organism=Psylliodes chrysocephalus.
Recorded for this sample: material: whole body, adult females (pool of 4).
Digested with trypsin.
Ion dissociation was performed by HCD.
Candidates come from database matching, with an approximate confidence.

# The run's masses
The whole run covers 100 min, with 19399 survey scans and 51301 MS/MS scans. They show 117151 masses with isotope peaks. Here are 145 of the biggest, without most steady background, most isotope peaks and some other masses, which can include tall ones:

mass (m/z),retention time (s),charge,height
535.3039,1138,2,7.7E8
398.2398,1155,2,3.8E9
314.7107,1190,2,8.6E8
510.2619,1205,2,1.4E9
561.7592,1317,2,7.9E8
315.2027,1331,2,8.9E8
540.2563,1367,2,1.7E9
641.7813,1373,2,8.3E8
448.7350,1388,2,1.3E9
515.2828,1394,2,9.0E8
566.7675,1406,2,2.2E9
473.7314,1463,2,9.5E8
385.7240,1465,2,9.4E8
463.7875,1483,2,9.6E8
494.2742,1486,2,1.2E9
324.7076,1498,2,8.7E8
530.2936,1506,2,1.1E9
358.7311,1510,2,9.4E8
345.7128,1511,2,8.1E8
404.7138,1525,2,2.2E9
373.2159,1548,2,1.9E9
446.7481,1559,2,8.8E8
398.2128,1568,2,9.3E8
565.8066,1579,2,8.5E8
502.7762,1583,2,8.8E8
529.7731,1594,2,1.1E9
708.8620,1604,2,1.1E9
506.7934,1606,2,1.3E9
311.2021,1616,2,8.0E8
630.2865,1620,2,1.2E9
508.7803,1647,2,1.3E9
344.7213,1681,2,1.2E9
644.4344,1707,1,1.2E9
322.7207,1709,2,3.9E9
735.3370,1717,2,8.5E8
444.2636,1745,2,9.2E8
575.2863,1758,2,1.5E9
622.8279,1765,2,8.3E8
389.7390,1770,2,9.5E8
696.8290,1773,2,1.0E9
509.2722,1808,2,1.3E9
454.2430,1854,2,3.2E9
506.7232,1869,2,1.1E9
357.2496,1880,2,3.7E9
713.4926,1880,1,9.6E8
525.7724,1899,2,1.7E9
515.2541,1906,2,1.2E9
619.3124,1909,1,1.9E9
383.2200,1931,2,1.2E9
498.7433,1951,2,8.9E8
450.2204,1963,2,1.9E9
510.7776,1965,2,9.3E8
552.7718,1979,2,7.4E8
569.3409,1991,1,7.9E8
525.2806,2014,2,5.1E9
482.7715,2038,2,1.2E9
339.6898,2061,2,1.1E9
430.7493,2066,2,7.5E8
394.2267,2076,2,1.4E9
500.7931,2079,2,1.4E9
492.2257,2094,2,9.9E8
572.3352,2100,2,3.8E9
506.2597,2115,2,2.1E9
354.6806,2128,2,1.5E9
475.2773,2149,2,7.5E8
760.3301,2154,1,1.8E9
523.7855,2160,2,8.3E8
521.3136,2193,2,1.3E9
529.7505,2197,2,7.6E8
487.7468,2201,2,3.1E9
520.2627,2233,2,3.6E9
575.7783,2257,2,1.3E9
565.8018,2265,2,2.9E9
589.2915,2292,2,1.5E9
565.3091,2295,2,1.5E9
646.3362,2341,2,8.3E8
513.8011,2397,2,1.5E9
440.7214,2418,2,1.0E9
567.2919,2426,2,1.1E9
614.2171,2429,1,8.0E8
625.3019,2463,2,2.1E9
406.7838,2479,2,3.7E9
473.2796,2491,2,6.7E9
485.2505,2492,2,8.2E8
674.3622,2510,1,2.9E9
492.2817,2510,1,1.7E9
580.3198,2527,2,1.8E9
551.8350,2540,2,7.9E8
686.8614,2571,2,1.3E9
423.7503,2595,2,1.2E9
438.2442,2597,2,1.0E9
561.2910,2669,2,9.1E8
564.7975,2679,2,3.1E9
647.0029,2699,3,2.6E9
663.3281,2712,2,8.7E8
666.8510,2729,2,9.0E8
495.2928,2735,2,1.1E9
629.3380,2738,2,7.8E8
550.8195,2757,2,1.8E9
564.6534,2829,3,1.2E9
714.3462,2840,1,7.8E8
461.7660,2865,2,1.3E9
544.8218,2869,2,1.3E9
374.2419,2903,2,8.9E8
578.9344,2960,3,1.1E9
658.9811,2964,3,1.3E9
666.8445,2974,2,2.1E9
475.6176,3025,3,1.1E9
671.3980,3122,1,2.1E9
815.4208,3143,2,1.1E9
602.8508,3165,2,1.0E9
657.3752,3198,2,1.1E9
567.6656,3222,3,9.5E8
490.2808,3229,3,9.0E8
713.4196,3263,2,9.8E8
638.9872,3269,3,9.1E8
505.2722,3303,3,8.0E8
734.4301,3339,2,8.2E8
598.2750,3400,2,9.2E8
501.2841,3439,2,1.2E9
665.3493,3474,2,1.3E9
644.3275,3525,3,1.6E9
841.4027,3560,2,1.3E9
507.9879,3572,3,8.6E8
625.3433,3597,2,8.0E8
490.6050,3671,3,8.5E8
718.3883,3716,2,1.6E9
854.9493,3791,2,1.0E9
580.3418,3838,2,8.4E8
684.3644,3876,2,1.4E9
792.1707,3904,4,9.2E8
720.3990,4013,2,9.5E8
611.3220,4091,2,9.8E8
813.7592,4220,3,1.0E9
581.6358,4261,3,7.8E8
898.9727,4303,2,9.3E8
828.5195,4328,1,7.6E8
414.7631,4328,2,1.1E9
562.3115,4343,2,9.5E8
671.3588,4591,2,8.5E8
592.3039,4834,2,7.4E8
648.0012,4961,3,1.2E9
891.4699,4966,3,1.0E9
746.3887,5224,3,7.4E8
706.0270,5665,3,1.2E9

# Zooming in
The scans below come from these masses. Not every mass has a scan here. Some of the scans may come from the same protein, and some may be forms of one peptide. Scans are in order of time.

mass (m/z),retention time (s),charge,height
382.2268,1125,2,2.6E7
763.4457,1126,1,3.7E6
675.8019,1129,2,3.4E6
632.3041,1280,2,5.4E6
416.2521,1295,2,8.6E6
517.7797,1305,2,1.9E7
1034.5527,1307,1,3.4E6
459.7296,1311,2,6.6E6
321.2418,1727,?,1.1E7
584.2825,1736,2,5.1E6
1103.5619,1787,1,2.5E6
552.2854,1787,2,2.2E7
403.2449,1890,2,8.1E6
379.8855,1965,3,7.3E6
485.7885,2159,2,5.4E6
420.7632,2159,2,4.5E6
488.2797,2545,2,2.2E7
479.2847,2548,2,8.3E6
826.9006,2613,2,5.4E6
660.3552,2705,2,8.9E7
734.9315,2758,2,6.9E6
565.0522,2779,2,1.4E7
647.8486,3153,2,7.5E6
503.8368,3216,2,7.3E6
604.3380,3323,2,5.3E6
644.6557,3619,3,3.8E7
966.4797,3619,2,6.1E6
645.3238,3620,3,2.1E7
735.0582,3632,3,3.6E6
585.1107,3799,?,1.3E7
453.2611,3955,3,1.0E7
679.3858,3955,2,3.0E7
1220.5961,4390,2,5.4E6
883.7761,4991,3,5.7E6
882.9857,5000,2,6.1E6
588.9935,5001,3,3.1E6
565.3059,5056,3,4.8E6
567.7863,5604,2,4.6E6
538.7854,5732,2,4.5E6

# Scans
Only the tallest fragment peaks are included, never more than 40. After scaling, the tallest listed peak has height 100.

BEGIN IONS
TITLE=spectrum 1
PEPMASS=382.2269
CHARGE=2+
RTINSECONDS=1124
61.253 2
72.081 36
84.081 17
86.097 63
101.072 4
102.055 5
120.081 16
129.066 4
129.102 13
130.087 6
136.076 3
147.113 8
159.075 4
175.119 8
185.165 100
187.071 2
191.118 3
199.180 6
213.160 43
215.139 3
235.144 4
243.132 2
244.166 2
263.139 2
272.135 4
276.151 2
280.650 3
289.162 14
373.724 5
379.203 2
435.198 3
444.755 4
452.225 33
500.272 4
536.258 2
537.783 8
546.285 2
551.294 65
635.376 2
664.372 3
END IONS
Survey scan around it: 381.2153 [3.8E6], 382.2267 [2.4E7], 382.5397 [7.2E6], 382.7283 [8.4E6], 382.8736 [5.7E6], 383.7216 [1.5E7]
Hits: {"VIVYGGR": 0.98}
Source protein: Dihydropteridine reductase (PSYICH_LOCUS15407, A0A9P0GNQ8)
Ion assignments:
| m/z | ion |
|---|---|
| 72.08 | immonium V |
| 86.10 | immonium L/I |
| 136.08 | immonium Y |
| 175.12 | y1+ |
| 185.17 | a2+ |
| 213.16 | b2+ |
| 235.14 | int VY-CO |
| 263.14 | int VY |
| 272.14 | y3-NH3+ |
| 276.15 | y5++ |
| 289.16 | y3+ |
| 435.20 | y4-NH3+ |
| 452.23 | y4+ |
| 551.29 | y5+ |
| 664.37 | y6+ |

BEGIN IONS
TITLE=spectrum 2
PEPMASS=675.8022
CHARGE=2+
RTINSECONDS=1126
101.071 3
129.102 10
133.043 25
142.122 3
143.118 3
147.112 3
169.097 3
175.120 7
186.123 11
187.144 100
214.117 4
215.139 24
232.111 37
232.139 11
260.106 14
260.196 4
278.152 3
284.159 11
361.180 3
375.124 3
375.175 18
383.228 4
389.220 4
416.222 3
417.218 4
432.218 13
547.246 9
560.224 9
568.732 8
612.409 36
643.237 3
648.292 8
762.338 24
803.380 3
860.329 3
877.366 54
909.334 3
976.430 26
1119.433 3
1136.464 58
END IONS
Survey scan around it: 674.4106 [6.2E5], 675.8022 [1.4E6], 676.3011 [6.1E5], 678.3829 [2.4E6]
Hits: {"TIC[+57.0215]VDNTDAEGR": 0.99}
Source protein: Cytosol aminopeptidase (PSYICH_LOCUS6990, A0A9P0CPN5)
Ion assignments:
| m/z | ion |
|---|---|
| 133.04 | immonium C(cam) |
| 175.12 | y1+ |
| 187.14 | a2+ |
| 215.14 | b2+ |
| 232.11 | int C[+57.0215]V-CO |
| 232.14 | y2+ |
| 260.11 | int C[+57.0215]V |
| 361.18 | y3+ |
| 375.18 | b3+ |
| 432.22 | y4+ |
| 547.25 | y5+ |
| 560.22 | y10-NH3++ |
| 568.73 | y10++ |
| 648.29 | y6+ |
| 762.34 | y7+ |
| 860.33 | y8-NH3+ |
| 877.37 | y8+ |
| 976.43 | y9+ |
| 1119.43 | y10-NH3+ |
| 1136.46 | y10+ |

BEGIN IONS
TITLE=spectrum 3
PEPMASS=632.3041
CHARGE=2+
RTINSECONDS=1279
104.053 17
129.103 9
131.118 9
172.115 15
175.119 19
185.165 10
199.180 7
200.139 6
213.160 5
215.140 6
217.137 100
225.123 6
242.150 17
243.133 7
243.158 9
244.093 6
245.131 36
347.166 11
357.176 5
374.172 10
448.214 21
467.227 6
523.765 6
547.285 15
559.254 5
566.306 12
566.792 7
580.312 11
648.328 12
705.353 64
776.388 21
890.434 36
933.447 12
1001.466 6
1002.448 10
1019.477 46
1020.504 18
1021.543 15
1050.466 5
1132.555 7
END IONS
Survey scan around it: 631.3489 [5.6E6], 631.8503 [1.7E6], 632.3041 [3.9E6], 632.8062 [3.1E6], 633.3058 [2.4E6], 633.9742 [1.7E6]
Hits: {"MLENAGTVTGDR": 0.99}
Source protein: Cytosol aminopeptidase (PSYICH_LOCUS6990, A0A9P0CPN5)
Ion assignments:
| m/z | ion |
|---|---|
| 104.05 | immonium M |
| 175.12 | y1+ |
| 215.14 | int LE-CO |
| 217.14 | a2+ |
| 225.12 | int LE-H2O |
| 243.13 | int LE |
| 244.09 | int EN |
| 245.13 | b2+ |
| 347.17 | y3+ |
| 357.18 | int LEN |
| 374.17 | b3+ |
| 448.21 | y4+ |
| 547.29 | y5+ |
| 559.25 | b5+ |
| 648.33 | y6+ |
| 705.35 | y7+ |
| 776.39 | y8+ |
| 890.43 | y9+ |
| 1001.47 | y10-H2O+ |
| 1002.45 | y10-NH3+ |
| 1019.48 | y10+ |
| 1132.56 | y11+ |

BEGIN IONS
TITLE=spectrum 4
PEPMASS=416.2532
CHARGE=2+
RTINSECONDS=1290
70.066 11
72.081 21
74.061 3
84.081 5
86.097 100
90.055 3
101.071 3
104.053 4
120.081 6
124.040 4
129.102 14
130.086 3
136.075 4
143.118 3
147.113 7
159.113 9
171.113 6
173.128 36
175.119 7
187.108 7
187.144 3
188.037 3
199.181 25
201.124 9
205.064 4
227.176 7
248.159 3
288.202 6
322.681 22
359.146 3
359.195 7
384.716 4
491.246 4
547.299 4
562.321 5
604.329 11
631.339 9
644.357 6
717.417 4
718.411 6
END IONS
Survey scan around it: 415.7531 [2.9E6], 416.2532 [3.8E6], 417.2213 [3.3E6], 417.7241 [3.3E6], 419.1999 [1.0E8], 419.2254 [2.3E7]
Hits: {"ILIDQTK as its M+1 isotope": 0.90, "LGVSTNLK": 0.05}
Source protein: K Homology domain-containing protein (PSYICH_LOCUS14399, A0A9P0D9W0)
Ion assignments under the best match:
| m/z | ion |
|---|---|
| 74.06 | immonium T |
| 84.08 | immonium K-NH3 |
| 86.10 | immonium L/I |
| 101.07 | immonium Q |
| 129.10 | y1-H2O+ |
| 130.09 | y1-NH3+ |
| 147.11 | y1+ |
| 199.18 | a2+ |
| 227.18 | b2+ |
| 248.16 | y2+ |
| 359.20 | y3-NH3+ |
| 491.25 | y4+ |
| 604.33 | y5+ |
| 717.42 | y6+ |

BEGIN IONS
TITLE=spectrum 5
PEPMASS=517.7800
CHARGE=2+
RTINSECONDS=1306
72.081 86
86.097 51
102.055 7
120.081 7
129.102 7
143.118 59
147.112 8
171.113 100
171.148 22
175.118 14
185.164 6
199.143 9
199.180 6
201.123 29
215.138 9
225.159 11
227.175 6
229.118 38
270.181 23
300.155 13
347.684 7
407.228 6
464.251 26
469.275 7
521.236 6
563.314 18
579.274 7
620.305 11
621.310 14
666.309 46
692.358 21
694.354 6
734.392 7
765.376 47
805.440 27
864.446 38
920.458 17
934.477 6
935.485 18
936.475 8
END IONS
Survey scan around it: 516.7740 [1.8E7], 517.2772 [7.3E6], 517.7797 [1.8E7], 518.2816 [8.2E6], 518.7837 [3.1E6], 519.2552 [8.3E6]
Hits: {"VAVVSDGPYK": 0.99}
Source protein: Large ribosomal subunit protein eL14 (PSYICH_LOCUS13605, A0A9P0D647)
Ion assignments:
| m/z | ion |
|---|---|
| 72.08 | immonium V |
| 129.10 | y1-H2O+ |
| 143.12 | a2+ |
| 147.11 | y1+ |
| 171.11 | b2+ |
| 171.15 | int VV-CO |
| 199.14 | int VV |
| 270.18 | b3+ |
| 407.23 | y3+ |
| 464.25 | y4+ |
| 579.27 | y5+ |
| 666.31 | y6+ |
| 765.38 | y7+ |
| 864.45 | y8+ |
| 935.49 | y9+ |

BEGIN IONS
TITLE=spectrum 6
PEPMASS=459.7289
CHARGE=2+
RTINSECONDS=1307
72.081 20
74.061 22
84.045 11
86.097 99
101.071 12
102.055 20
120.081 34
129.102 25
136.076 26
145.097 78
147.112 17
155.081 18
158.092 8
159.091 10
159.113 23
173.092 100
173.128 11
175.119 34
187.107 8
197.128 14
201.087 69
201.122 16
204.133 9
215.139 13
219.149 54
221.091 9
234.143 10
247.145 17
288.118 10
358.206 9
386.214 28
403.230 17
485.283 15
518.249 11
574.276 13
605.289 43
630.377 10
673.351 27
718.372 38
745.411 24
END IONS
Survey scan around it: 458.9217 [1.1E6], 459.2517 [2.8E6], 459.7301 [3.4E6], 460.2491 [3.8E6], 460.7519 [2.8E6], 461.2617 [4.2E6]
Hits: {"AELSDLDR": 0.70, "AELSDIDR": 0.30}
Source protein: Large ribosomal subunit protein eL14 (PSYICH_LOCUS13605, A0A9P0D647)
Ion assignments under the best match:
| m/z | ion |
|---|---|
| 84.05 | immonium E-H2O |
| 86.10 | immonium L/I |
| 102.06 | immonium E |
| 158.09 | y1-NH3+ |
| 173.09 | a2+ |
| 173.13 | int LS-CO |
| 175.12 | y1+ |
| 201.09 | b2+ |
| 201.12 | int LS |
| 403.23 | y3+ |
| 605.29 | y5+ |
| 718.37 | y6+ |

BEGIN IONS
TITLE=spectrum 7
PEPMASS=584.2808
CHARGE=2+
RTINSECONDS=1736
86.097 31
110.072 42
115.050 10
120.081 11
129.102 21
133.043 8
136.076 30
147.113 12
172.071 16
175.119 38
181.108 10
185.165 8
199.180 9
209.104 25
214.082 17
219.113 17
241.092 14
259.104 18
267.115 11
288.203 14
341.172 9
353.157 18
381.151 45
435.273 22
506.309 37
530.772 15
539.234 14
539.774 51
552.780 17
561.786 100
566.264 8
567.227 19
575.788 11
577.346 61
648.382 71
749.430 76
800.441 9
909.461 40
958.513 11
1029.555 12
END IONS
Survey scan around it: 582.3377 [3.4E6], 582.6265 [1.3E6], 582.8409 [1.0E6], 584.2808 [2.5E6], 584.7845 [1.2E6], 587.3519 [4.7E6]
Hits: {"GGGSC[+57.0215]TAAAFLR": 0.99}
Source protein: Cytosol aminopeptidase (PSYICH_LOCUS6990, A0A9P0CPN5)
Ion assignments:
| m/z | ion |
|---|---|
| 86.10 | immonium L/I |
| 115.05 | b2+ |
| 120.08 | immonium F |
| 133.04 | immonium C(cam) |
| 172.07 | b3+ |
| 175.12 | y1+ |
| 219.11 | int AF |
| 241.09 | b4-H2O+ |
| 259.10 | b4+ |
| 288.20 | y2+ |
| 435.27 | y3+ |
| 506.31 | y4+ |
| 577.35 | y5+ |
| 648.38 | y6+ |
| 749.43 | y7+ |
| 909.46 | y8+ |

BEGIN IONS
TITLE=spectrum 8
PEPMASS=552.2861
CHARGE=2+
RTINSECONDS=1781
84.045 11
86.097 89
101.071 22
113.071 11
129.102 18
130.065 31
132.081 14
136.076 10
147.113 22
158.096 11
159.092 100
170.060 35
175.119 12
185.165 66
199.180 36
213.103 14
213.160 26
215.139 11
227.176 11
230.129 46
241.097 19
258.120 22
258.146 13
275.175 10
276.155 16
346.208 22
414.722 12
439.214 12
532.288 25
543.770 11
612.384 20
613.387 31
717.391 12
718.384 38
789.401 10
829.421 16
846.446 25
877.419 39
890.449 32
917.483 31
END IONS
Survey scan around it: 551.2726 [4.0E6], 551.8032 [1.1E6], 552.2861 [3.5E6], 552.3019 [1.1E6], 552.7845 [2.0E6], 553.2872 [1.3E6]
Hits: {"WAQSVWAQK": 0.99}
Source protein: Large ribosomal subunit protein eL14 (PSYICH_LOCUS13605, A0A9P0D647)
Ion assignments:
| m/z | ion |
|---|---|
| 84.05 | immonium Q-NH3 |
| 101.07 | immonium Q |
| 129.10 | y1-H2O+ |
| 147.11 | y1+ |
| 159.09 | immonium W |
| 230.13 | a2+ |
| 258.15 | y2-NH3+ |
| 275.18 | y2+ |
| 346.21 | y3+ |
| 414.72 | y7-H2O++ |
| 532.29 | y4+ |
| 543.77 | p-NH3++ |
| 718.38 | y6+ |
| 829.42 | y7-NH3+ |
| 846.45 | y7+ |
| 917.48 | y8+ |

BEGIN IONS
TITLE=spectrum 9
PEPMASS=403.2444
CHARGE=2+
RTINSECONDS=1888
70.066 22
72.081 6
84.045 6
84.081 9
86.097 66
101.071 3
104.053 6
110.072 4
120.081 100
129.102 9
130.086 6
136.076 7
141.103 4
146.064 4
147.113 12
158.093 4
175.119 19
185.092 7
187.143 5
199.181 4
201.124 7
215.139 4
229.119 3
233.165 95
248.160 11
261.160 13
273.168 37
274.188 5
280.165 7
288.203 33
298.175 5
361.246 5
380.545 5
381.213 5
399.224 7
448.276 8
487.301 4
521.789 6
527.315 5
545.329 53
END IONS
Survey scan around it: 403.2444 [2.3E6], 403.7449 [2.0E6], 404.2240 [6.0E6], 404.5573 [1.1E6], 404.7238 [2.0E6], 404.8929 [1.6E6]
Hits: {"FLPSLTK": 0.98}
Source protein: von Willebrand factor A domain-containing protein 8 (PSYICH_LOCUS13391, A0A9P0GGN8)
Ion assignments:
| m/z | ion |
|---|---|
| 70.07 | immonium P |
| 84.08 | immonium K-NH3 |
| 86.10 | immonium L/I |
| 120.08 | immonium F |
| 129.10 | y1-H2O+ |
| 130.09 | y1-NH3+ |
| 147.11 | y1+ |
| 185.09 | int PS |
| 187.14 | int LT-CO |
| 201.12 | int SL |
| 215.14 | int LT |
| 233.17 | a2+ |
| 248.16 | y2+ |
| 261.16 | b2+ |
| 273.17 | y5++ |
| 280.17 | int LPS-H2O |
| 298.18 | int LPS |
| 361.25 | y3+ |
| 399.22 | int PSLT |
| 448.28 | y4+ |
| 527.32 | y5-H2O+ |
| 545.33 | y5+ |

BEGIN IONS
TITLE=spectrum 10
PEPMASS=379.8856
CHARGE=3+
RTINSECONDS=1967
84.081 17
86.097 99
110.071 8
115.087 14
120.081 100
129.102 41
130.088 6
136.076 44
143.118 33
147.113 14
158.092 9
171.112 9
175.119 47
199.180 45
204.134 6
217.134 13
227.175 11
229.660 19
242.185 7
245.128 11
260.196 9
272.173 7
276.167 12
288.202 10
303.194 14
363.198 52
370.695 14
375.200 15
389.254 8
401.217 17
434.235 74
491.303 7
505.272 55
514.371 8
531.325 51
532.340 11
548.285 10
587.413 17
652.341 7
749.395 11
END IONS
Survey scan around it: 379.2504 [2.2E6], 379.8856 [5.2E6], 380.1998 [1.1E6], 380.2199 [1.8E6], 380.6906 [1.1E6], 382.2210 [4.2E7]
Hits: {"IKFPFAASTR": 0.99}
Source protein: Large ribosomal subunit protein eL14 (PSYICH_LOCUS13605, A0A9P0D647)
Ion assignments:
| m/z | ion |
|---|---|
| 84.08 | immonium K-NH3 |
| 86.10 | immonium L/I |
| 120.08 | immonium F |
| 158.09 | y1-NH3+ |
| 175.12 | y1+ |
| 217.13 | int FP-CO |
| 242.19 | b2+ |
| 245.13 | int FP |
| 276.17 | y2+ |
| 363.20 | y3+ |
| 375.20 | y7++ |
| 389.25 | b3+ |
| 434.24 | y4+ |
| 505.27 | y5+ |
| 652.34 | y6+ |
| 749.40 | y7+ |

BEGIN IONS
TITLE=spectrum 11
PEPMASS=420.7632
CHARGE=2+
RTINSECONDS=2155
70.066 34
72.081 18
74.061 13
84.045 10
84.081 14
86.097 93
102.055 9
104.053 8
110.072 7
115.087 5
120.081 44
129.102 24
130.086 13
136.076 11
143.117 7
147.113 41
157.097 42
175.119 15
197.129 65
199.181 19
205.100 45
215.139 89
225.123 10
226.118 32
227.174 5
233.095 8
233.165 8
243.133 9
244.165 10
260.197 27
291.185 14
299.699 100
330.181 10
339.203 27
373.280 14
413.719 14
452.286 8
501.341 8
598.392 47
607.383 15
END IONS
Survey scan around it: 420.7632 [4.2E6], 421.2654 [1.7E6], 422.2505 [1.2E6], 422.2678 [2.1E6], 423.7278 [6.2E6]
Hits: {"ELPQILK": 0.85}
Source protein: von Willebrand factor A domain-containing protein 8 (PSYICH_LOCUS13391, A0A9P0GGN8)
Ion assignments:
| m/z | ion |
|---|---|
| 70.07 | immonium P |
| 84.05 | immonium E-H2O |
| 84.08 | immonium K-NH3 |
| 86.10 | immonium L/I |
| 102.06 | a1+ |
| 129.10 | y1-H2O+ |
| 130.09 | y1-NH3+ |
| 147.11 | y1+ |
| 199.18 | int IL-CO |
| 215.14 | a2+ |
| 225.12 | b2-H2O+ |
| 226.12 | int PQ |
| 227.17 | int IL |
| 243.13 | b2+ |
| 260.20 | y2+ |
| 291.19 | y5-NH3++ |
| 299.70 | y5++ |
| 339.20 | int LPQ |
| 373.28 | y3+ |
| 452.29 | int LPQI |
| 501.34 | y4+ |
| 598.39 | y5+ |

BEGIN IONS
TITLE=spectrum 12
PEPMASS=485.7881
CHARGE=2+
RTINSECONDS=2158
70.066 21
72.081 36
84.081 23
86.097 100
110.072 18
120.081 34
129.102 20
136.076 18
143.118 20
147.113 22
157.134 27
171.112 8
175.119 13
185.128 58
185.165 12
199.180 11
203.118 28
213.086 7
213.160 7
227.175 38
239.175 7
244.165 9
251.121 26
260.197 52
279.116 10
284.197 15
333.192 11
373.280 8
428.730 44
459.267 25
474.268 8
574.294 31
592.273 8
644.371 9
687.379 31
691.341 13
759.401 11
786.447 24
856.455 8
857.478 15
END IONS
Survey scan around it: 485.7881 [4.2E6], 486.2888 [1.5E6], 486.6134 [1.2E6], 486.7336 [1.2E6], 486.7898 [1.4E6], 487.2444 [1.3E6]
Hits: {"IAVLDGINR": 0.99}
Source protein: von Willebrand factor A domain-containing protein 8 (PSYICH_LOCUS13391, A0A9P0GGN8)
Ion assignments:
| m/z | ion |
|---|---|
| 72.08 | immonium V |
| 86.10 | immonium L/I |
| 143.12 | int AV-CO |
| 157.13 | a2+ |
| 171.11 | int AV |
| 175.12 | y1+ |
| 185.13 | b2+ |
| 185.17 | int VL-CO |
| 213.16 | int VL |
| 284.20 | b3+ |
| 459.27 | y4+ |
| 574.29 | y5+ |
| 687.38 | y6+ |
| 786.45 | y7+ |
| 857.48 | y8+ |

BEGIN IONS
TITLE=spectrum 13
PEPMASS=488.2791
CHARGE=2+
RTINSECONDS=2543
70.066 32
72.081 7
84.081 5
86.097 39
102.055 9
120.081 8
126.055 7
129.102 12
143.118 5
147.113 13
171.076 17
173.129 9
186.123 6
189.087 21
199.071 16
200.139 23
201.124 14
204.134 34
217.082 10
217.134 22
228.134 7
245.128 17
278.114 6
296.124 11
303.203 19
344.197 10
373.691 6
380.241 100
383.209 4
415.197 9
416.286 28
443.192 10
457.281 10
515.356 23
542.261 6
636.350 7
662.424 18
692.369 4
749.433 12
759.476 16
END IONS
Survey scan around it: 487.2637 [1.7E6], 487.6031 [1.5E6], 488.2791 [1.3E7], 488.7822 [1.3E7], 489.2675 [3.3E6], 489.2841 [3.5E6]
Hits: {"ESPFVLVGK": 0.99}
Source protein: Cytosol aminopeptidase (PSYICH_LOCUS6990, A0A9P0CPN5)
Ion assignments:
| m/z | ion |
|---|---|
| 70.07 | immonium P |
| 72.08 | immonium V |
| 84.08 | immonium K-NH3 |
| 86.10 | immonium L/I |
| 102.06 | a1+ |
| 120.08 | immonium F |
| 129.10 | y1-H2O+ |
| 147.11 | y1+ |
| 186.12 | y2-H2O+ |
| 189.09 | a2+ |
| 199.07 | b2-H2O+ |
| 204.13 | y2+ |
| 217.08 | b2+ |
| 217.13 | int PF-CO |
| 245.13 | int PF |
| 296.12 | b3-H2O+ |
| 303.20 | y3+ |
| 344.20 | int PFV |
| 380.24 | y7++ |
| 416.29 | y4+ |
| 443.19 | b4-H2O+ |
| 457.28 | int PFVL |
| 515.36 | y5+ |
| 542.26 | b5-H2O+ |
| 662.42 | y6+ |
| 759.48 | y7+ |

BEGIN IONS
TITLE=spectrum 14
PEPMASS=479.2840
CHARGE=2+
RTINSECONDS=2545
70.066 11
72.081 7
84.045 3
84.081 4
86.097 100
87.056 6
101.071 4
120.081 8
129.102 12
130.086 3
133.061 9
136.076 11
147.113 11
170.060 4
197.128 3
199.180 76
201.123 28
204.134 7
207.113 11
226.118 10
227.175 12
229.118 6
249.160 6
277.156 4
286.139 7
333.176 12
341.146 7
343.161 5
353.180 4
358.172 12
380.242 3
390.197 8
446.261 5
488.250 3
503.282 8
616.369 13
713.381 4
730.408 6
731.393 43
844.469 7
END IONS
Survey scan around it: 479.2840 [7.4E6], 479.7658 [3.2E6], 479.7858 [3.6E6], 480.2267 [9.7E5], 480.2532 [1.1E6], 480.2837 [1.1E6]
Hits: {"LIDGLLGEK": 0.99}
Source protein: von Willebrand factor A domain-containing protein 8 (PSYICH_LOCUS13391, A0A9P0GGN8)
Ion assignments:
| m/z | ion |
|---|---|
| 84.05 | immonium E-H2O |
| 84.08 | immonium K-NH3 |
| 86.10 | immonium L/I |
| 129.10 | y1-H2O+ |
| 130.09 | y1-NH3+ |
| 147.11 | y1+ |
| 199.18 | a2+ |
| 201.12 | int ID-CO |
| 227.18 | b2+ |
| 229.12 | int ID |
| 286.14 | int IDG |
| 333.18 | y3+ |
| 446.26 | y4+ |
| 616.37 | y6+ |
| 713.38 | y7-H2O+ |
| 731.39 | y7+ |
| 844.47 | y8+ |

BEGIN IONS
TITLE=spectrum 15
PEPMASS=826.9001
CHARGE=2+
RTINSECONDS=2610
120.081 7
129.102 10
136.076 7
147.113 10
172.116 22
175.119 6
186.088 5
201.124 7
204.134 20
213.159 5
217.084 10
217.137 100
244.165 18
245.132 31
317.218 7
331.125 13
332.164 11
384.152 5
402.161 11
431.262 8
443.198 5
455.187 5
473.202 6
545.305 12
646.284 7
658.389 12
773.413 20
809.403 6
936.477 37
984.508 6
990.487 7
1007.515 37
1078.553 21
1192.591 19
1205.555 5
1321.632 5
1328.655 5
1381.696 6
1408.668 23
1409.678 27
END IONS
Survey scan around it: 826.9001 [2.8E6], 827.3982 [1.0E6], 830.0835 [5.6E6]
Hits: {"MISENAAYDLNNIGK": 0.99}
Source protein: Cytosol aminopeptidase (PSYICH_LOCUS6990, A0A9P0CPN5)
Ion assignments:
| m/z | ion |
|---|---|
| 129.10 | y1-H2O+ |
| 136.08 | immonium Y |
| 147.11 | y1+ |
| 186.09 | int NA |
| 201.12 | int IS |
| 204.13 | y2+ |
| 217.08 | int SE |
| 217.14 | a2+ |
| 245.13 | b2+ |
| 317.22 | y3+ |
| 331.13 | int SEN |
| 332.16 | b3+ |
| 402.16 | int SENA |
| 431.26 | y4+ |
| 443.20 | b4-H2O+ |
| 545.31 | y5+ |
| 646.28 | b6+ |
| 658.39 | y6+ |
| 773.41 | y7+ |
| 936.48 | y8+ |
| 990.49 | y9-NH3+ |
| 1007.52 | y9+ |
| 1078.55 | y10+ |
| 1192.59 | y11+ |
| 1321.63 | y12+ |
| 1408.67 | y13+ |
| 1409.68 | y13+ iso1 |

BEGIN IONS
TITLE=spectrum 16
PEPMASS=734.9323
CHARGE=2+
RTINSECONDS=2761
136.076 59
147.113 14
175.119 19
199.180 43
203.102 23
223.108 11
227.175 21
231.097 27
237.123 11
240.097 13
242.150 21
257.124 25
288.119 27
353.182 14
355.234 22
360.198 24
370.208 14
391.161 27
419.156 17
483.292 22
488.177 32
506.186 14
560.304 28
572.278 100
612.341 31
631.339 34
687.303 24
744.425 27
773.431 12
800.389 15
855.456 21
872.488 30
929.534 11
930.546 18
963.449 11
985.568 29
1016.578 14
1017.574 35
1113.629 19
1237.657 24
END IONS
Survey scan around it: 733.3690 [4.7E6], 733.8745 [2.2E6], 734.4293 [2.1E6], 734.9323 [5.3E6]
Hits: {"LLQQIQLAGNEIK as its M+1 isotope": 0.99}
Source protein: Cytosol aminopeptidase (PSYICH_LOCUS6990, A0A9P0CPN5)
Ion assignments:
| m/z | ion |
|---|---|
| 147.11 | y1+ |
| 199.18 | a2+ |
| 227.18 | b2+ |
| 242.15 | int LAG |
| 355.23 | b3+ |
| 370.21 | int LQQ |
| 483.29 | b4+ |
| 560.30 | y5+ |
| 612.34 | y11-H2O++ |
| 631.34 | y6+ |
| 744.43 | y7+ |
| 855.46 | y8-NH3+ |
| 872.49 | y8+ |
| 985.57 | y9+ |
| 1113.63 | y10+ |

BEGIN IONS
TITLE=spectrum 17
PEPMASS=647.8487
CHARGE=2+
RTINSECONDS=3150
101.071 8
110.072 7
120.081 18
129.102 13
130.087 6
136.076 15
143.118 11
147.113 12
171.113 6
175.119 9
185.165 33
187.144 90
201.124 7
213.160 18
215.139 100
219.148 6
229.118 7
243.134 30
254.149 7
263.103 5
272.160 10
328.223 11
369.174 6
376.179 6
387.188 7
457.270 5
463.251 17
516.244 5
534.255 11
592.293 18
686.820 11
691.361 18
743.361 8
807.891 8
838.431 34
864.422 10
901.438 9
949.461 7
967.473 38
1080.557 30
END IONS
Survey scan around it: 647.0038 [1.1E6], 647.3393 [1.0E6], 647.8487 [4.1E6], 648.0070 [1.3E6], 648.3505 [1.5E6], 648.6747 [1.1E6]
Hits: {"TLIEFVESQTK": 0.99}
Source protein: Cytosol aminopeptidase (PSYICH_LOCUS6990, A0A9P0CPN5)
Ion assignments:
| m/z | ion |
|---|---|
| 101.07 | immonium Q |
| 120.08 | immonium F |
| 129.10 | y1-H2O+ |
| 130.09 | y1-NH3+ |
| 147.11 | y1+ |
| 187.14 | a2+ |
| 201.12 | int VE-CO |
| 215.14 | b2+ |
| 229.12 | int VE |
| 243.13 | int IE |
| 328.22 | b3+ |
| 457.27 | b4+ |
| 463.25 | y4+ |
| 592.29 | y5+ |
| 691.36 | y6+ |
| 838.43 | y7+ |
| 949.46 | y8-H2O+ |
| 967.47 | y8+ |
| 1080.56 | y9+ |

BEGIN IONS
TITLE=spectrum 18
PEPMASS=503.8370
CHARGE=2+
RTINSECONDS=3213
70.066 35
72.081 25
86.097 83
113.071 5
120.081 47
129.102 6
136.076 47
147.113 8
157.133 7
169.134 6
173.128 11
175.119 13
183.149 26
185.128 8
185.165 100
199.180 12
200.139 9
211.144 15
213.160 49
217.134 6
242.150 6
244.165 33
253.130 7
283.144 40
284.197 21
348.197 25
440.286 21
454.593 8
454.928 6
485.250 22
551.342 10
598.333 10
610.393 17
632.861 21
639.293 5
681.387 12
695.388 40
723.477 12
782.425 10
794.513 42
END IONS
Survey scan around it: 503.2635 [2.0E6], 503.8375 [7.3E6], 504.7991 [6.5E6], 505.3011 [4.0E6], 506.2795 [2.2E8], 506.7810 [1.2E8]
Hits: {"VIALGLPVPK": 0.99}
Source protein: von Willebrand factor A domain-containing protein 8 (PSYICH_LOCUS13391, A0A9P0GGN8)
Ion assignments:
| m/z | ion |
|---|---|
| 70.07 | immonium P |
| 72.08 | immonium V |
| 86.10 | immonium L/I |
| 129.10 | y1-H2O+ |
| 147.11 | y1+ |
| 157.13 | int IA-CO |
| 183.15 | int LP-CO |
| 185.13 | int IA |
| 185.17 | a2+ |
| 211.14 | int LP |
| 213.16 | b2+ |
| 242.15 | int ALG |
| 244.17 | y2+ |
| 284.20 | b3+ |
| 440.29 | y4+ |
| 610.39 | y6+ |
| 723.48 | y7+ |
| 794.51 | y8+ |

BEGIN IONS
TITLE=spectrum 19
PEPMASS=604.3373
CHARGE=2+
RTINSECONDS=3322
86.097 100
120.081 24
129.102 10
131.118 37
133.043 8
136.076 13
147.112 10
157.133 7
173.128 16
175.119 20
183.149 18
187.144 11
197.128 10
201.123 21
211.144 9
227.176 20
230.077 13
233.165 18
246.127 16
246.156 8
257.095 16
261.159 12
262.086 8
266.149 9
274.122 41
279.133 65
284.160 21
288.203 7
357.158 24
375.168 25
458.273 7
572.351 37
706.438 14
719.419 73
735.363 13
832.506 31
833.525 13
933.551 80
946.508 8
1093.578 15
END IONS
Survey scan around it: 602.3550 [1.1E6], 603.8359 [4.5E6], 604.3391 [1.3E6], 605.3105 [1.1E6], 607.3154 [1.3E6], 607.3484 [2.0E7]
Hits: {"IC[+57.0215]TIFGQVLR as its M+1 isotope": 0.99}
Source protein: Doublecortin domain-containing protein (PSYICH_LOCUS8377, A0A9P0CX64)
Ion assignments:
| m/z | ion |
|---|---|
| 86.10 | immonium L/I |
| 120.08 | immonium F |
| 133.04 | immonium C(cam) |
| 175.12 | y1+ |
| 233.17 | int IF-CO |
| 246.13 | a2+ |
| 261.16 | int IF |
| 262.09 | int C[+57.0215]T |
| 274.12 | b2+ |
| 288.20 | y2+ |
| 357.16 | b3-H2O+ |
| 375.17 | b3+ |
| 458.27 | y8-H2O++ |
| 572.35 | y5+ |
| 719.42 | y6+ |
| 832.51 | y7+ |
| 933.55 | y8+ |
| 1093.58 | y9+ |

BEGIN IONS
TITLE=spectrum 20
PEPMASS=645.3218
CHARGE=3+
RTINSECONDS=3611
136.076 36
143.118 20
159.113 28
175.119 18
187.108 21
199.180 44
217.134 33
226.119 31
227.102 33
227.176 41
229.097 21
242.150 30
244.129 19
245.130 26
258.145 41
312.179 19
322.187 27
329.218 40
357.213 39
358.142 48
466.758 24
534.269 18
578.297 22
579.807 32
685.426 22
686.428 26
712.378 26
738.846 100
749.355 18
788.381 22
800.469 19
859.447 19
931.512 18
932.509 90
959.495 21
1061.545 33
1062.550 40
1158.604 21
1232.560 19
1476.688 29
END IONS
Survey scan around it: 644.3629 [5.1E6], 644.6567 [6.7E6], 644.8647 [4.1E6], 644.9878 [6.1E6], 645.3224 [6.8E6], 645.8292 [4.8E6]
Hits: {"IQLSESDVFEIHPDFR as its M+2 isotope": 0.50}
Source protein: von Willebrand factor A domain-containing protein 8 (PSYICH_LOCUS13391, A0A9P0GGN8), if the peptide is right
Ion assignments:
| m/z | ion |
|---|---|
| 175.12 | y1+ |
| 242.15 | b2+ |
| 322.19 | y2+ |
| 534.27 | y4+ |

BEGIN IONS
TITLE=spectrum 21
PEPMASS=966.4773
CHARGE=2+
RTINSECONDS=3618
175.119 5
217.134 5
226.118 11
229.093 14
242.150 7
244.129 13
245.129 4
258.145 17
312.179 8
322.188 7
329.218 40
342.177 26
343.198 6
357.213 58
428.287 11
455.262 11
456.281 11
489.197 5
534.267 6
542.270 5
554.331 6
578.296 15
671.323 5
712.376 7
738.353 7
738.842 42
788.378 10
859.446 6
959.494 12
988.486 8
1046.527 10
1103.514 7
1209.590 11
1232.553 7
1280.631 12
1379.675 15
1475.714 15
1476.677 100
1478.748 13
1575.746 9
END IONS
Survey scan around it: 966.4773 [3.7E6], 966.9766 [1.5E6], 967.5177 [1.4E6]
Hits: {"IQLSESDVFEIHPDFR": 0.90}
Source protein: von Willebrand factor A domain-containing protein 8 (PSYICH_LOCUS13391, A0A9P0GGN8)
Ion assignments:
| m/z | ion |
|---|---|
| 175.12 | y1+ |
| 242.15 | b2+ |
| 322.19 | y2+ |
| 534.27 | y4+ |
| 671.32 | y5+ |

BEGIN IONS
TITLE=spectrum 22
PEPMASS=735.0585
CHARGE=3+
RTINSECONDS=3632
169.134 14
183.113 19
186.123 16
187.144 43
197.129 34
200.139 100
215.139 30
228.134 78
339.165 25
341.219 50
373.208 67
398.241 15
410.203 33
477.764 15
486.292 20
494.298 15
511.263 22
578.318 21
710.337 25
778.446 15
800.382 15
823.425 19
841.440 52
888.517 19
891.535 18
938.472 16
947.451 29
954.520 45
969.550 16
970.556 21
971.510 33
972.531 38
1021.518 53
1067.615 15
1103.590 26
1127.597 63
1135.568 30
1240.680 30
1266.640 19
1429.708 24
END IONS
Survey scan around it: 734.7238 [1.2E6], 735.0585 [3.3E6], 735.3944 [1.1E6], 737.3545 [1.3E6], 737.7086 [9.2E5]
Hits: {"KLTDTPANLLNPTIFSEEAK as its M+1 isotope": 0.90}
Source protein: Cytosol aminopeptidase (PSYICH_LOCUS6990, A0A9P0CPN5)
Ion assignments:
| m/z | ion |
|---|---|
| 200.14 | y2-H2O+ |
| 341.22 | int NLL |
| 477.76 | b9++ |
| 511.26 | y9++ |
| 710.34 | y6+ |
| 823.43 | y7+ |
| 841.44 | b8+ |
| 954.52 | b9+ |
| 1021.52 | y9+ |
| 1067.62 | b10+ |
| 1135.57 | y10+ |

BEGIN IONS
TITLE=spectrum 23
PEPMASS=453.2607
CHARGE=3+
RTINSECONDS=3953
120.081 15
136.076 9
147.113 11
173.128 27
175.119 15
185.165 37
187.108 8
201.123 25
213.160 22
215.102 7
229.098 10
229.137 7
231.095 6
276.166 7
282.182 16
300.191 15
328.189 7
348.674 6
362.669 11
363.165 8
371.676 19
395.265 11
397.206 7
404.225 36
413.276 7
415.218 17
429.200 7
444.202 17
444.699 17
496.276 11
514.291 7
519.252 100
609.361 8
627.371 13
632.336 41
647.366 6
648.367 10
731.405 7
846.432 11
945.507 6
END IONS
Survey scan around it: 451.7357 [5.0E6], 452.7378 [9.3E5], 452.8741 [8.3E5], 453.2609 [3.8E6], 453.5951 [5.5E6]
Hits: {"LVSIVDVIDQTR": 0.99}
Source protein: Large ribosomal subunit protein eL14 (PSYICH_LOCUS13605, A0A9P0D647)
Ion assignments:
| m/z | ion |
|---|---|
| 173.13 | int SI-CO |
| 175.12 | y1+ |
| 185.17 | a2+ |
| 187.11 | int VS |
| 201.12 | int SI |
| 213.16 | b2+ |
| 215.10 | int VD |
| 276.17 | y2+ |
| 282.18 | b3-H2O+ |
| 300.19 | b3+ |
| 328.19 | int IVD |
| 395.27 | b4-H2O+ |
| 404.23 | y3+ |
| 413.28 | b4+ |
| 415.22 | int SIVD |
| 519.25 | y4+ |
| 609.36 | b6-H2O+ |
| 627.37 | b6+ |
| 632.34 | y5+ |
| 731.41 | y6+ |
| 846.43 | y7+ |
| 945.51 | y8+ |

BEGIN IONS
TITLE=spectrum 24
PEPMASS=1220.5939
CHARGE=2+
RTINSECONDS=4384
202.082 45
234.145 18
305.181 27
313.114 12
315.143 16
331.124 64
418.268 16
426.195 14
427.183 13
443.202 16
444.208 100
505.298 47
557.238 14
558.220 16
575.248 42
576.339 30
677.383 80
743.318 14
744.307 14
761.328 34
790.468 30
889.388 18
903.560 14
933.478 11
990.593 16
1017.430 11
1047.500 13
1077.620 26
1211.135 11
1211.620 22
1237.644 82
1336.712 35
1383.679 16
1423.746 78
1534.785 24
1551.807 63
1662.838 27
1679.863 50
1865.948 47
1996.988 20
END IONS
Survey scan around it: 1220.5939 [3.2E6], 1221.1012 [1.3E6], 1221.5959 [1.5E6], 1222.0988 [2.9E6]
Hits: {"NSELMWQQSVC[+57.0215]SSLITASLASK": 0.99}
Source protein: Dihydropteridine reductase (PSYICH_LOCUS15407, A0A9P0GNQ8)
Ion assignments:
| m/z | ion |
|---|---|
| 202.08 | b2+ |
| 234.15 | y2+ |
| 305.18 | y3+ |
| 313.11 | b3-H2O+ |
| 315.14 | int WQ |
| 331.12 | b3+ |
| 418.27 | y4+ |
| 426.20 | b4-H2O+ |
| 427.18 | b4-NH3+ |
| 443.20 | int WQQ |
| 444.21 | b4+ |
| 505.30 | y5+ |
| 557.24 | b5-H2O+ |
| 558.22 | b5-NH3+ |
| 575.25 | b5+ |
| 576.34 | y6+ |
| 677.38 | y7+ |
| 743.32 | b6-H2O+ |
| 744.31 | b6-NH3+ |
| 761.33 | b6+ |
| 790.47 | y8+ |
| 889.39 | b7+ |
| 903.56 | y9+ |
| 933.48 | y17++ |
| 990.59 | y10+ |
| 1077.62 | y11+ |
| 1237.64 | y12+ |
| 1336.71 | y13+ |
| 1423.75 | y14+ |
| 1534.79 | y15-NH3+ |
| 1551.81 | y15+ |
| 1662.84 | y16-NH3+ |
| 1679.86 | y16+ |
| 1865.95 | y17+ |
| 1996.99 | y18+ |

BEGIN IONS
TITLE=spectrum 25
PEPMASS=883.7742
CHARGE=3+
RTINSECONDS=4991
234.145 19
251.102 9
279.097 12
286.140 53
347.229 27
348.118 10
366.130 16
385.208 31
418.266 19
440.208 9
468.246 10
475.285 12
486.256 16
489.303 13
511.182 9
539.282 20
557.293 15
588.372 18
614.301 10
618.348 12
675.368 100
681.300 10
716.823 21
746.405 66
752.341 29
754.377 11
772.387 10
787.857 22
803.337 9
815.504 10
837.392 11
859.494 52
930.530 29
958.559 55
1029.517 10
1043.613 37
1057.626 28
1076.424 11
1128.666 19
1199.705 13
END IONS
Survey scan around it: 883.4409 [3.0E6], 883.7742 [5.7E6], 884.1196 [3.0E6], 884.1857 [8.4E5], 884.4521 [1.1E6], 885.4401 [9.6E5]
Hits: {"YDSYIETTYQNNLLDNILQTVK as its M+1 isotope": 0.80}
Source protein: von Willebrand factor A domain-containing protein 8 (PSYICH_LOCUS13391, A0A9P0GGN8), if the peptide is right
Ion assignments:
| m/z | ion |
|---|---|
| 251.10 | a2+ |
| 279.10 | b2+ |
| 347.23 | y3+ |
| 348.12 | b3-H2O+ |
| 366.13 | b3+ |
| 475.29 | y4+ |
| 511.18 | b4-H2O+ |
| 588.37 | y5+ |
| 815.50 | y7+ |
| 930.53 | y8+ |
| 1043.61 | y9+ |

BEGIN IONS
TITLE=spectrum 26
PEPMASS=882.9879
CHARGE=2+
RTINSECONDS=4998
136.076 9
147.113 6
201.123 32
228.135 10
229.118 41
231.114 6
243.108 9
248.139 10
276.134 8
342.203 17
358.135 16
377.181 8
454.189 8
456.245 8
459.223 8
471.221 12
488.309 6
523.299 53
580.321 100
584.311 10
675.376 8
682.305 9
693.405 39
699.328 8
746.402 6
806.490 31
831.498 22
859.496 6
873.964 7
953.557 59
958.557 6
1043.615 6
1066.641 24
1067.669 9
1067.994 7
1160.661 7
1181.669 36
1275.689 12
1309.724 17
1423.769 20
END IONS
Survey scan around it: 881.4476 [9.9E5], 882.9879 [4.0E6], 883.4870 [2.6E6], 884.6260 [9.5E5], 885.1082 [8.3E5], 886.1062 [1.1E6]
Hits: {"DLLNQDIFLLGPPGPR": 0.99}
Source protein: von Willebrand factor A domain-containing protein 8 (PSYICH_LOCUS13391, A0A9P0GGN8)
Ion assignments:
| m/z | ion |
|---|---|
| 201.12 | a2+ |
| 228.14 | int LN |
| 229.12 | b2+ |
| 243.11 | int NQ |
| 342.20 | b3+ |
| 358.14 | int NQD |
| 456.25 | b4+ |
| 471.22 | int LNQD |
| 523.30 | y5+ |
| 580.32 | y6+ |
| 682.31 | b6-NH3+ |
| 693.41 | y7+ |
| 699.33 | b6+ |
| 806.49 | y8+ |
| 953.56 | y9+ |
| 1066.64 | y10+ |
| 1181.67 | y11+ |
| 1309.72 | y12+ |
| 1423.77 | y13+ |

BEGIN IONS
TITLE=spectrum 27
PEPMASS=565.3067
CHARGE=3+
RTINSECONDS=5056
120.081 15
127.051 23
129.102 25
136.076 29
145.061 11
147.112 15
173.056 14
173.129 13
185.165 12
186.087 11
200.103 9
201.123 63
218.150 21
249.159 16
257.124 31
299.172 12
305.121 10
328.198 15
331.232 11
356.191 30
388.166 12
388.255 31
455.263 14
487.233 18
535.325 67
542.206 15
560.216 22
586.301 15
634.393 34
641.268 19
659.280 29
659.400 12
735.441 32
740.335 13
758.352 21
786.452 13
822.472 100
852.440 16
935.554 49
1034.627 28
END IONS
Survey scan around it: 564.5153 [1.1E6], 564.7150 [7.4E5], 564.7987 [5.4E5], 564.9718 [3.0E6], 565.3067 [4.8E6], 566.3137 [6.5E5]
Hits: {"GDMGGAAVVLSTVFGLAK as its M+1 isotope": 0.99}
Source protein: Cytosol aminopeptidase (PSYICH_LOCUS6990, A0A9P0CPN5)
Ion assignments:
| m/z | ion |
|---|---|
| 120.08 | immonium F |
| 129.10 | y1-H2O+ |
| 145.06 | a2+ |
| 147.11 | y1+ |
| 173.06 | b2+ |
| 186.09 | int GGA |
| 200.10 | int GAA |
| 201.12 | y2-NH3+ |
| 218.15 | y2+ |
| 257.12 | int GGAA |
| 299.17 | int GAAV |
| 331.23 | y3+ |
| 388.26 | y4+ |
| 535.33 | y5+ |
| 542.21 | b7-H2O+ |
| 560.22 | b7+ |
| 634.39 | y6+ |
| 641.27 | b8-H2O+ |
| 659.28 | b8+ |
| 735.44 | y7+ |
| 740.34 | b9-H2O+ |
| 758.35 | b9+ |
| 822.47 | y8+ |
| 935.55 | y9+ |
| 1034.63 | y10+ |

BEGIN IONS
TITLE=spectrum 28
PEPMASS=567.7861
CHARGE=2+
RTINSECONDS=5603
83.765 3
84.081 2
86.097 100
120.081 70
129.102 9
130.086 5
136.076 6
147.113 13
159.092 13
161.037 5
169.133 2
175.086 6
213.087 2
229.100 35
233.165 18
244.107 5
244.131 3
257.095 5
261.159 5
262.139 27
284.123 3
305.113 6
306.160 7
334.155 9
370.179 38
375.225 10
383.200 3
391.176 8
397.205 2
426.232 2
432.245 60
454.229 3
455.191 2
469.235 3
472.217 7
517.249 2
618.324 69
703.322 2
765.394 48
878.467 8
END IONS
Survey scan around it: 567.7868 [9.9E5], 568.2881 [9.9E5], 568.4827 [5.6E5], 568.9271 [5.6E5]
Hits: {"C[+39.9949]ILFWGLDK": 0.75}
Source protein: Cytosol aminopeptidase (PSYICH_LOCUS6990, A0A9P0CPN5), if the peptide is right
Ion assignments:
| m/z | ion |
|---|---|
| 84.08 | immonium K-NH3 |
| 86.10 | immonium L/I |
| 120.08 | immonium F |
| 129.10 | y1-H2O+ |
| 130.09 | y1-NH3+ |
| 147.11 | y1+ |
| 159.09 | immonium W |
| 229.10 | a2+ |
| 233.17 | int LF-CO |
| 244.11 | int WG |
| 244.13 | y2-H2O+ |
| 257.10 | b2+ |
| 261.16 | int LF |
| 262.14 | y2+ |
| 306.16 | int FW-CO |
| 334.16 | int FW |
| 370.18 | b3+ |
| 375.23 | y3+ |
| 383.20 | y6++ |
| 391.18 | int FWG |
| 432.25 | y4+ |
| 472.22 | int WGLD |
| 517.25 | b4+ |
| 618.32 | y5+ |
| 703.32 | b5+ |
| 765.39 | y6+ |
| 878.47 | y7+ |

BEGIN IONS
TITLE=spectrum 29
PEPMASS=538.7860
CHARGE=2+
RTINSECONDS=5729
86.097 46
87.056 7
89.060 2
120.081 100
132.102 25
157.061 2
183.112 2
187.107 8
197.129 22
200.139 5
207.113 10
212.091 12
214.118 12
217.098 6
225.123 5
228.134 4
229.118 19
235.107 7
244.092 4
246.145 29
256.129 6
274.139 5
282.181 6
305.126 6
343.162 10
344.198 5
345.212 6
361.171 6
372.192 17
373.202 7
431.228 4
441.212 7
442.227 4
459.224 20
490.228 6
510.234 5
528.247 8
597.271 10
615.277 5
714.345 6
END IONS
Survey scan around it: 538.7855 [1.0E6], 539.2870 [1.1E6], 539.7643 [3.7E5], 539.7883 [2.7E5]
Hits: {"[-17.0265]-QIFSSSVVNI": 0.99}
Source protein: von Willebrand factor A domain-containing protein 8 (PSYICH_LOCUS13391, A0A9P0GGN8)
Ion assignments:
| m/z | ion |
|---|---|
| 86.10 | immonium L/I |
| 87.06 | immonium N |
| 120.08 | immonium F |
| 132.10 | y1+ |
| 187.11 | int SV |
| 197.13 | a2+ |
| 207.11 | b2-H2O+ |
| 214.12 | int VN |
| 217.10 | int FS-H2O |
| 225.12 | b2+ |
| 228.13 | y2-H2O+ |
| 229.12 | y2-NH3+ |
| 235.11 | int FS |
| 246.15 | y2+ |
| 256.13 | int SSV-H2O |
| 274.14 | int SSV |
| 344.20 | a3+ |
| 345.21 | y3+ |
| 361.17 | int SSSV |
| 372.19 | b3+ |
| 431.23 | a4+ |
| 441.21 | b4-H2O+ |
| 459.22 | b4+ |
| 528.25 | b5-H2O+ |
| 615.28 | b6-H2O+ |
| 714.35 | b7-H2O+ |

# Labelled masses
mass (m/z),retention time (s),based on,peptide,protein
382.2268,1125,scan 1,VIVYGGR,Dihydropteridine reductase (A0A9P0GNQ8)
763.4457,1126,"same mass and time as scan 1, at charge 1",VIVYGGR,Dihydropteridine reductase (A0A9P0GNQ8)
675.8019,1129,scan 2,TIC[+57.0215]VDNTDAEGR,Cytosol aminopeptidase (A0A9P0CPN5)
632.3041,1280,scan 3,MLENAGTVTGDR,Cytosol aminopeptidase (A0A9P0CPN5)
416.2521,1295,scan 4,ILIDQTK as its M+1 isotope,K Homology domain-containing protein (A0A9P0D9W0)
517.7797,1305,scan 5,VAVVSDGPYK,Large ribosomal subunit protein eL14 (A0A9P0D647)
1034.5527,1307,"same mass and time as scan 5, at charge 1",VAVVSDGPYK,Large ribosomal subunit protein eL14 (A0A9P0D647)
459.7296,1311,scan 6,AELSDLDR (I or L uncertain),Large ribosomal subunit protein eL14 (A0A9P0D647)
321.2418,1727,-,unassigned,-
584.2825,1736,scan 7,GGGSC[+57.0215]TAAAFLR,Cytosol aminopeptidase (A0A9P0CPN5)
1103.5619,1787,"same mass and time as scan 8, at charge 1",WAQSVWAQK,Large ribosomal subunit protein eL14 (A0A9P0D647)
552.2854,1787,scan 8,WAQSVWAQK,Large ribosomal subunit protein eL14 (A0A9P0D647)
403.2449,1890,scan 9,FLPSLTK,von Willebrand factor A domain-containing protein 8 (A0A9P0GGN8)
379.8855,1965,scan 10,IKFPFAASTR,Large ribosomal subunit protein eL14 (A0A9P0D647)
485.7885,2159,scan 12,IAVLDGINR,von Willebrand factor A domain-containing protein 8 (A0A9P0GGN8)
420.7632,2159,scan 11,ELPQILK,von Willebrand factor A domain-containing protein 8 (A0A9P0GGN8)
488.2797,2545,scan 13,ESPFVLVGK,Cytosol aminopeptidase (A0A9P0CPN5)
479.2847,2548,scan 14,LIDGLLGEK,von Willebrand factor A domain-containing protein 8 (A0A9P0GGN8)
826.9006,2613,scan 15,MISENAAYDLNNIGK,Cytosol aminopeptidase (A0A9P0CPN5)
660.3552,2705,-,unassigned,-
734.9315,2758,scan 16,LLQQIQLAGNEIK as its M+1 isotope,Cytosol aminopeptidase (A0A9P0CPN5)
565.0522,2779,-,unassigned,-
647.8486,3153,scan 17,TLIEFVESQTK,Cytosol aminopeptidase (A0A9P0CPN5)
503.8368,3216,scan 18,VIALGLPVPK,von Willebrand factor A domain-containing protein 8 (A0A9P0GGN8)
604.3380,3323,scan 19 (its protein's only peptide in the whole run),IC[+57.0215]TIFGQVLR as its M+1 isotope,Doublecortin domain-containing protein (A0A9P0CX64) (rests on one peptide)
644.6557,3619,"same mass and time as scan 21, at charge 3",IQLSESDVFEIHPDFR,von Willebrand factor A domain-containing protein 8 (A0A9P0GGN8)
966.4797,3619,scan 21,IQLSESDVFEIHPDFR,von Willebrand factor A domain-containing protein 8 (A0A9P0GGN8)
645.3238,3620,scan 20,IQLSESDVFEIHPDFR as its M+2 isotope (uncertain),"von Willebrand factor A domain-containing protein 8 (A0A9P0GGN8), if the peptide is right"
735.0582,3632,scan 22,KLTDTPANLLNPTIFSEEAK as its M+1 isotope,Cytosol aminopeptidase (A0A9P0CPN5)
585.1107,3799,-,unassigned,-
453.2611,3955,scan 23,LVSIVDVIDQTR,Large ribosomal subunit protein eL14 (A0A9P0D647)
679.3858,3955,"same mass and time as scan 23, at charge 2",LVSIVDVIDQTR,Large ribosomal subunit protein eL14 (A0A9P0D647)
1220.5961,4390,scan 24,NSELMWQQSVC[+57.0215]SSLITASLASK,Dihydropteridine reductase (A0A9P0GNQ8)
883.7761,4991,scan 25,YDSYIETTYQNNLLDNILQTVK as its M+1 isotope (uncertain),"von Willebrand factor A domain-containing protein 8 (A0A9P0GGN8), if the peptide is right"
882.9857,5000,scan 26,DLLNQDIFLLGPPGPR,von Willebrand factor A domain-containing protein 8 (A0A9P0GGN8)
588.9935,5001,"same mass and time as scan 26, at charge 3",DLLNQDIFLLGPPGPR,von Willebrand factor A domain-containing protein 8 (A0A9P0GGN8)
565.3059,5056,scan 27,GDMGGAAVVLSTVFGLAK as its M+1 isotope,Cytosol aminopeptidase (A0A9P0CPN5)
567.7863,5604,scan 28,C[+39.9949]ILFWGLDK (uncertain),"Cytosol aminopeptidase (A0A9P0CPN5), if the peptide is right"
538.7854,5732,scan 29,[-17.0265]-QIFSSSVVNI,von Willebrand factor A domain-containing protein 8 (A0A9P0GGN8)

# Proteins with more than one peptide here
- Scans 1 and 24: 2 peptides of Dihydropteridine reductase (PSYICH_LOCUS15407, A0A9P0GNQ8). These scans cover residues 7-13 and 96-117 of its 2079 residues.
- Scans 2, 3, 7, 13, 15, 16, 17, 22 and 27: 9 peptides of Cytosol aminopeptidase (PSYICH_LOCUS6990, A0A9P0CPN5). These scans cover residues 64-76, 199-218, 269-277, 299-316, 352-363, 412-423, 436-450, 454-465 and 502-512 of its 512 residues. Scan 28 may belong here too.
- Scans 5, 6, 8, 10 and 23: 5 peptides of Large ribosomal subunit protein eL14 (PSYICH_LOCUS13605, A0A9P0D647). These scans cover residues 45-54, 57-68, 95-104, 119-127 and 135-142 of its 203 residues.
- Scans 9, 11, 12, 14, 18, 21, 26 and 29: 8 peptides of von Willebrand factor A domain-containing protein 8 (PSYICH_LOCUS13391, A0A9P0GGN8). These scans cover residues 79-94, 217-226, 463-471, 515-530, 641-647, 1140-1148 and 1344-1360 of its 1360 residues. Scans 20 and 25 may belong here too.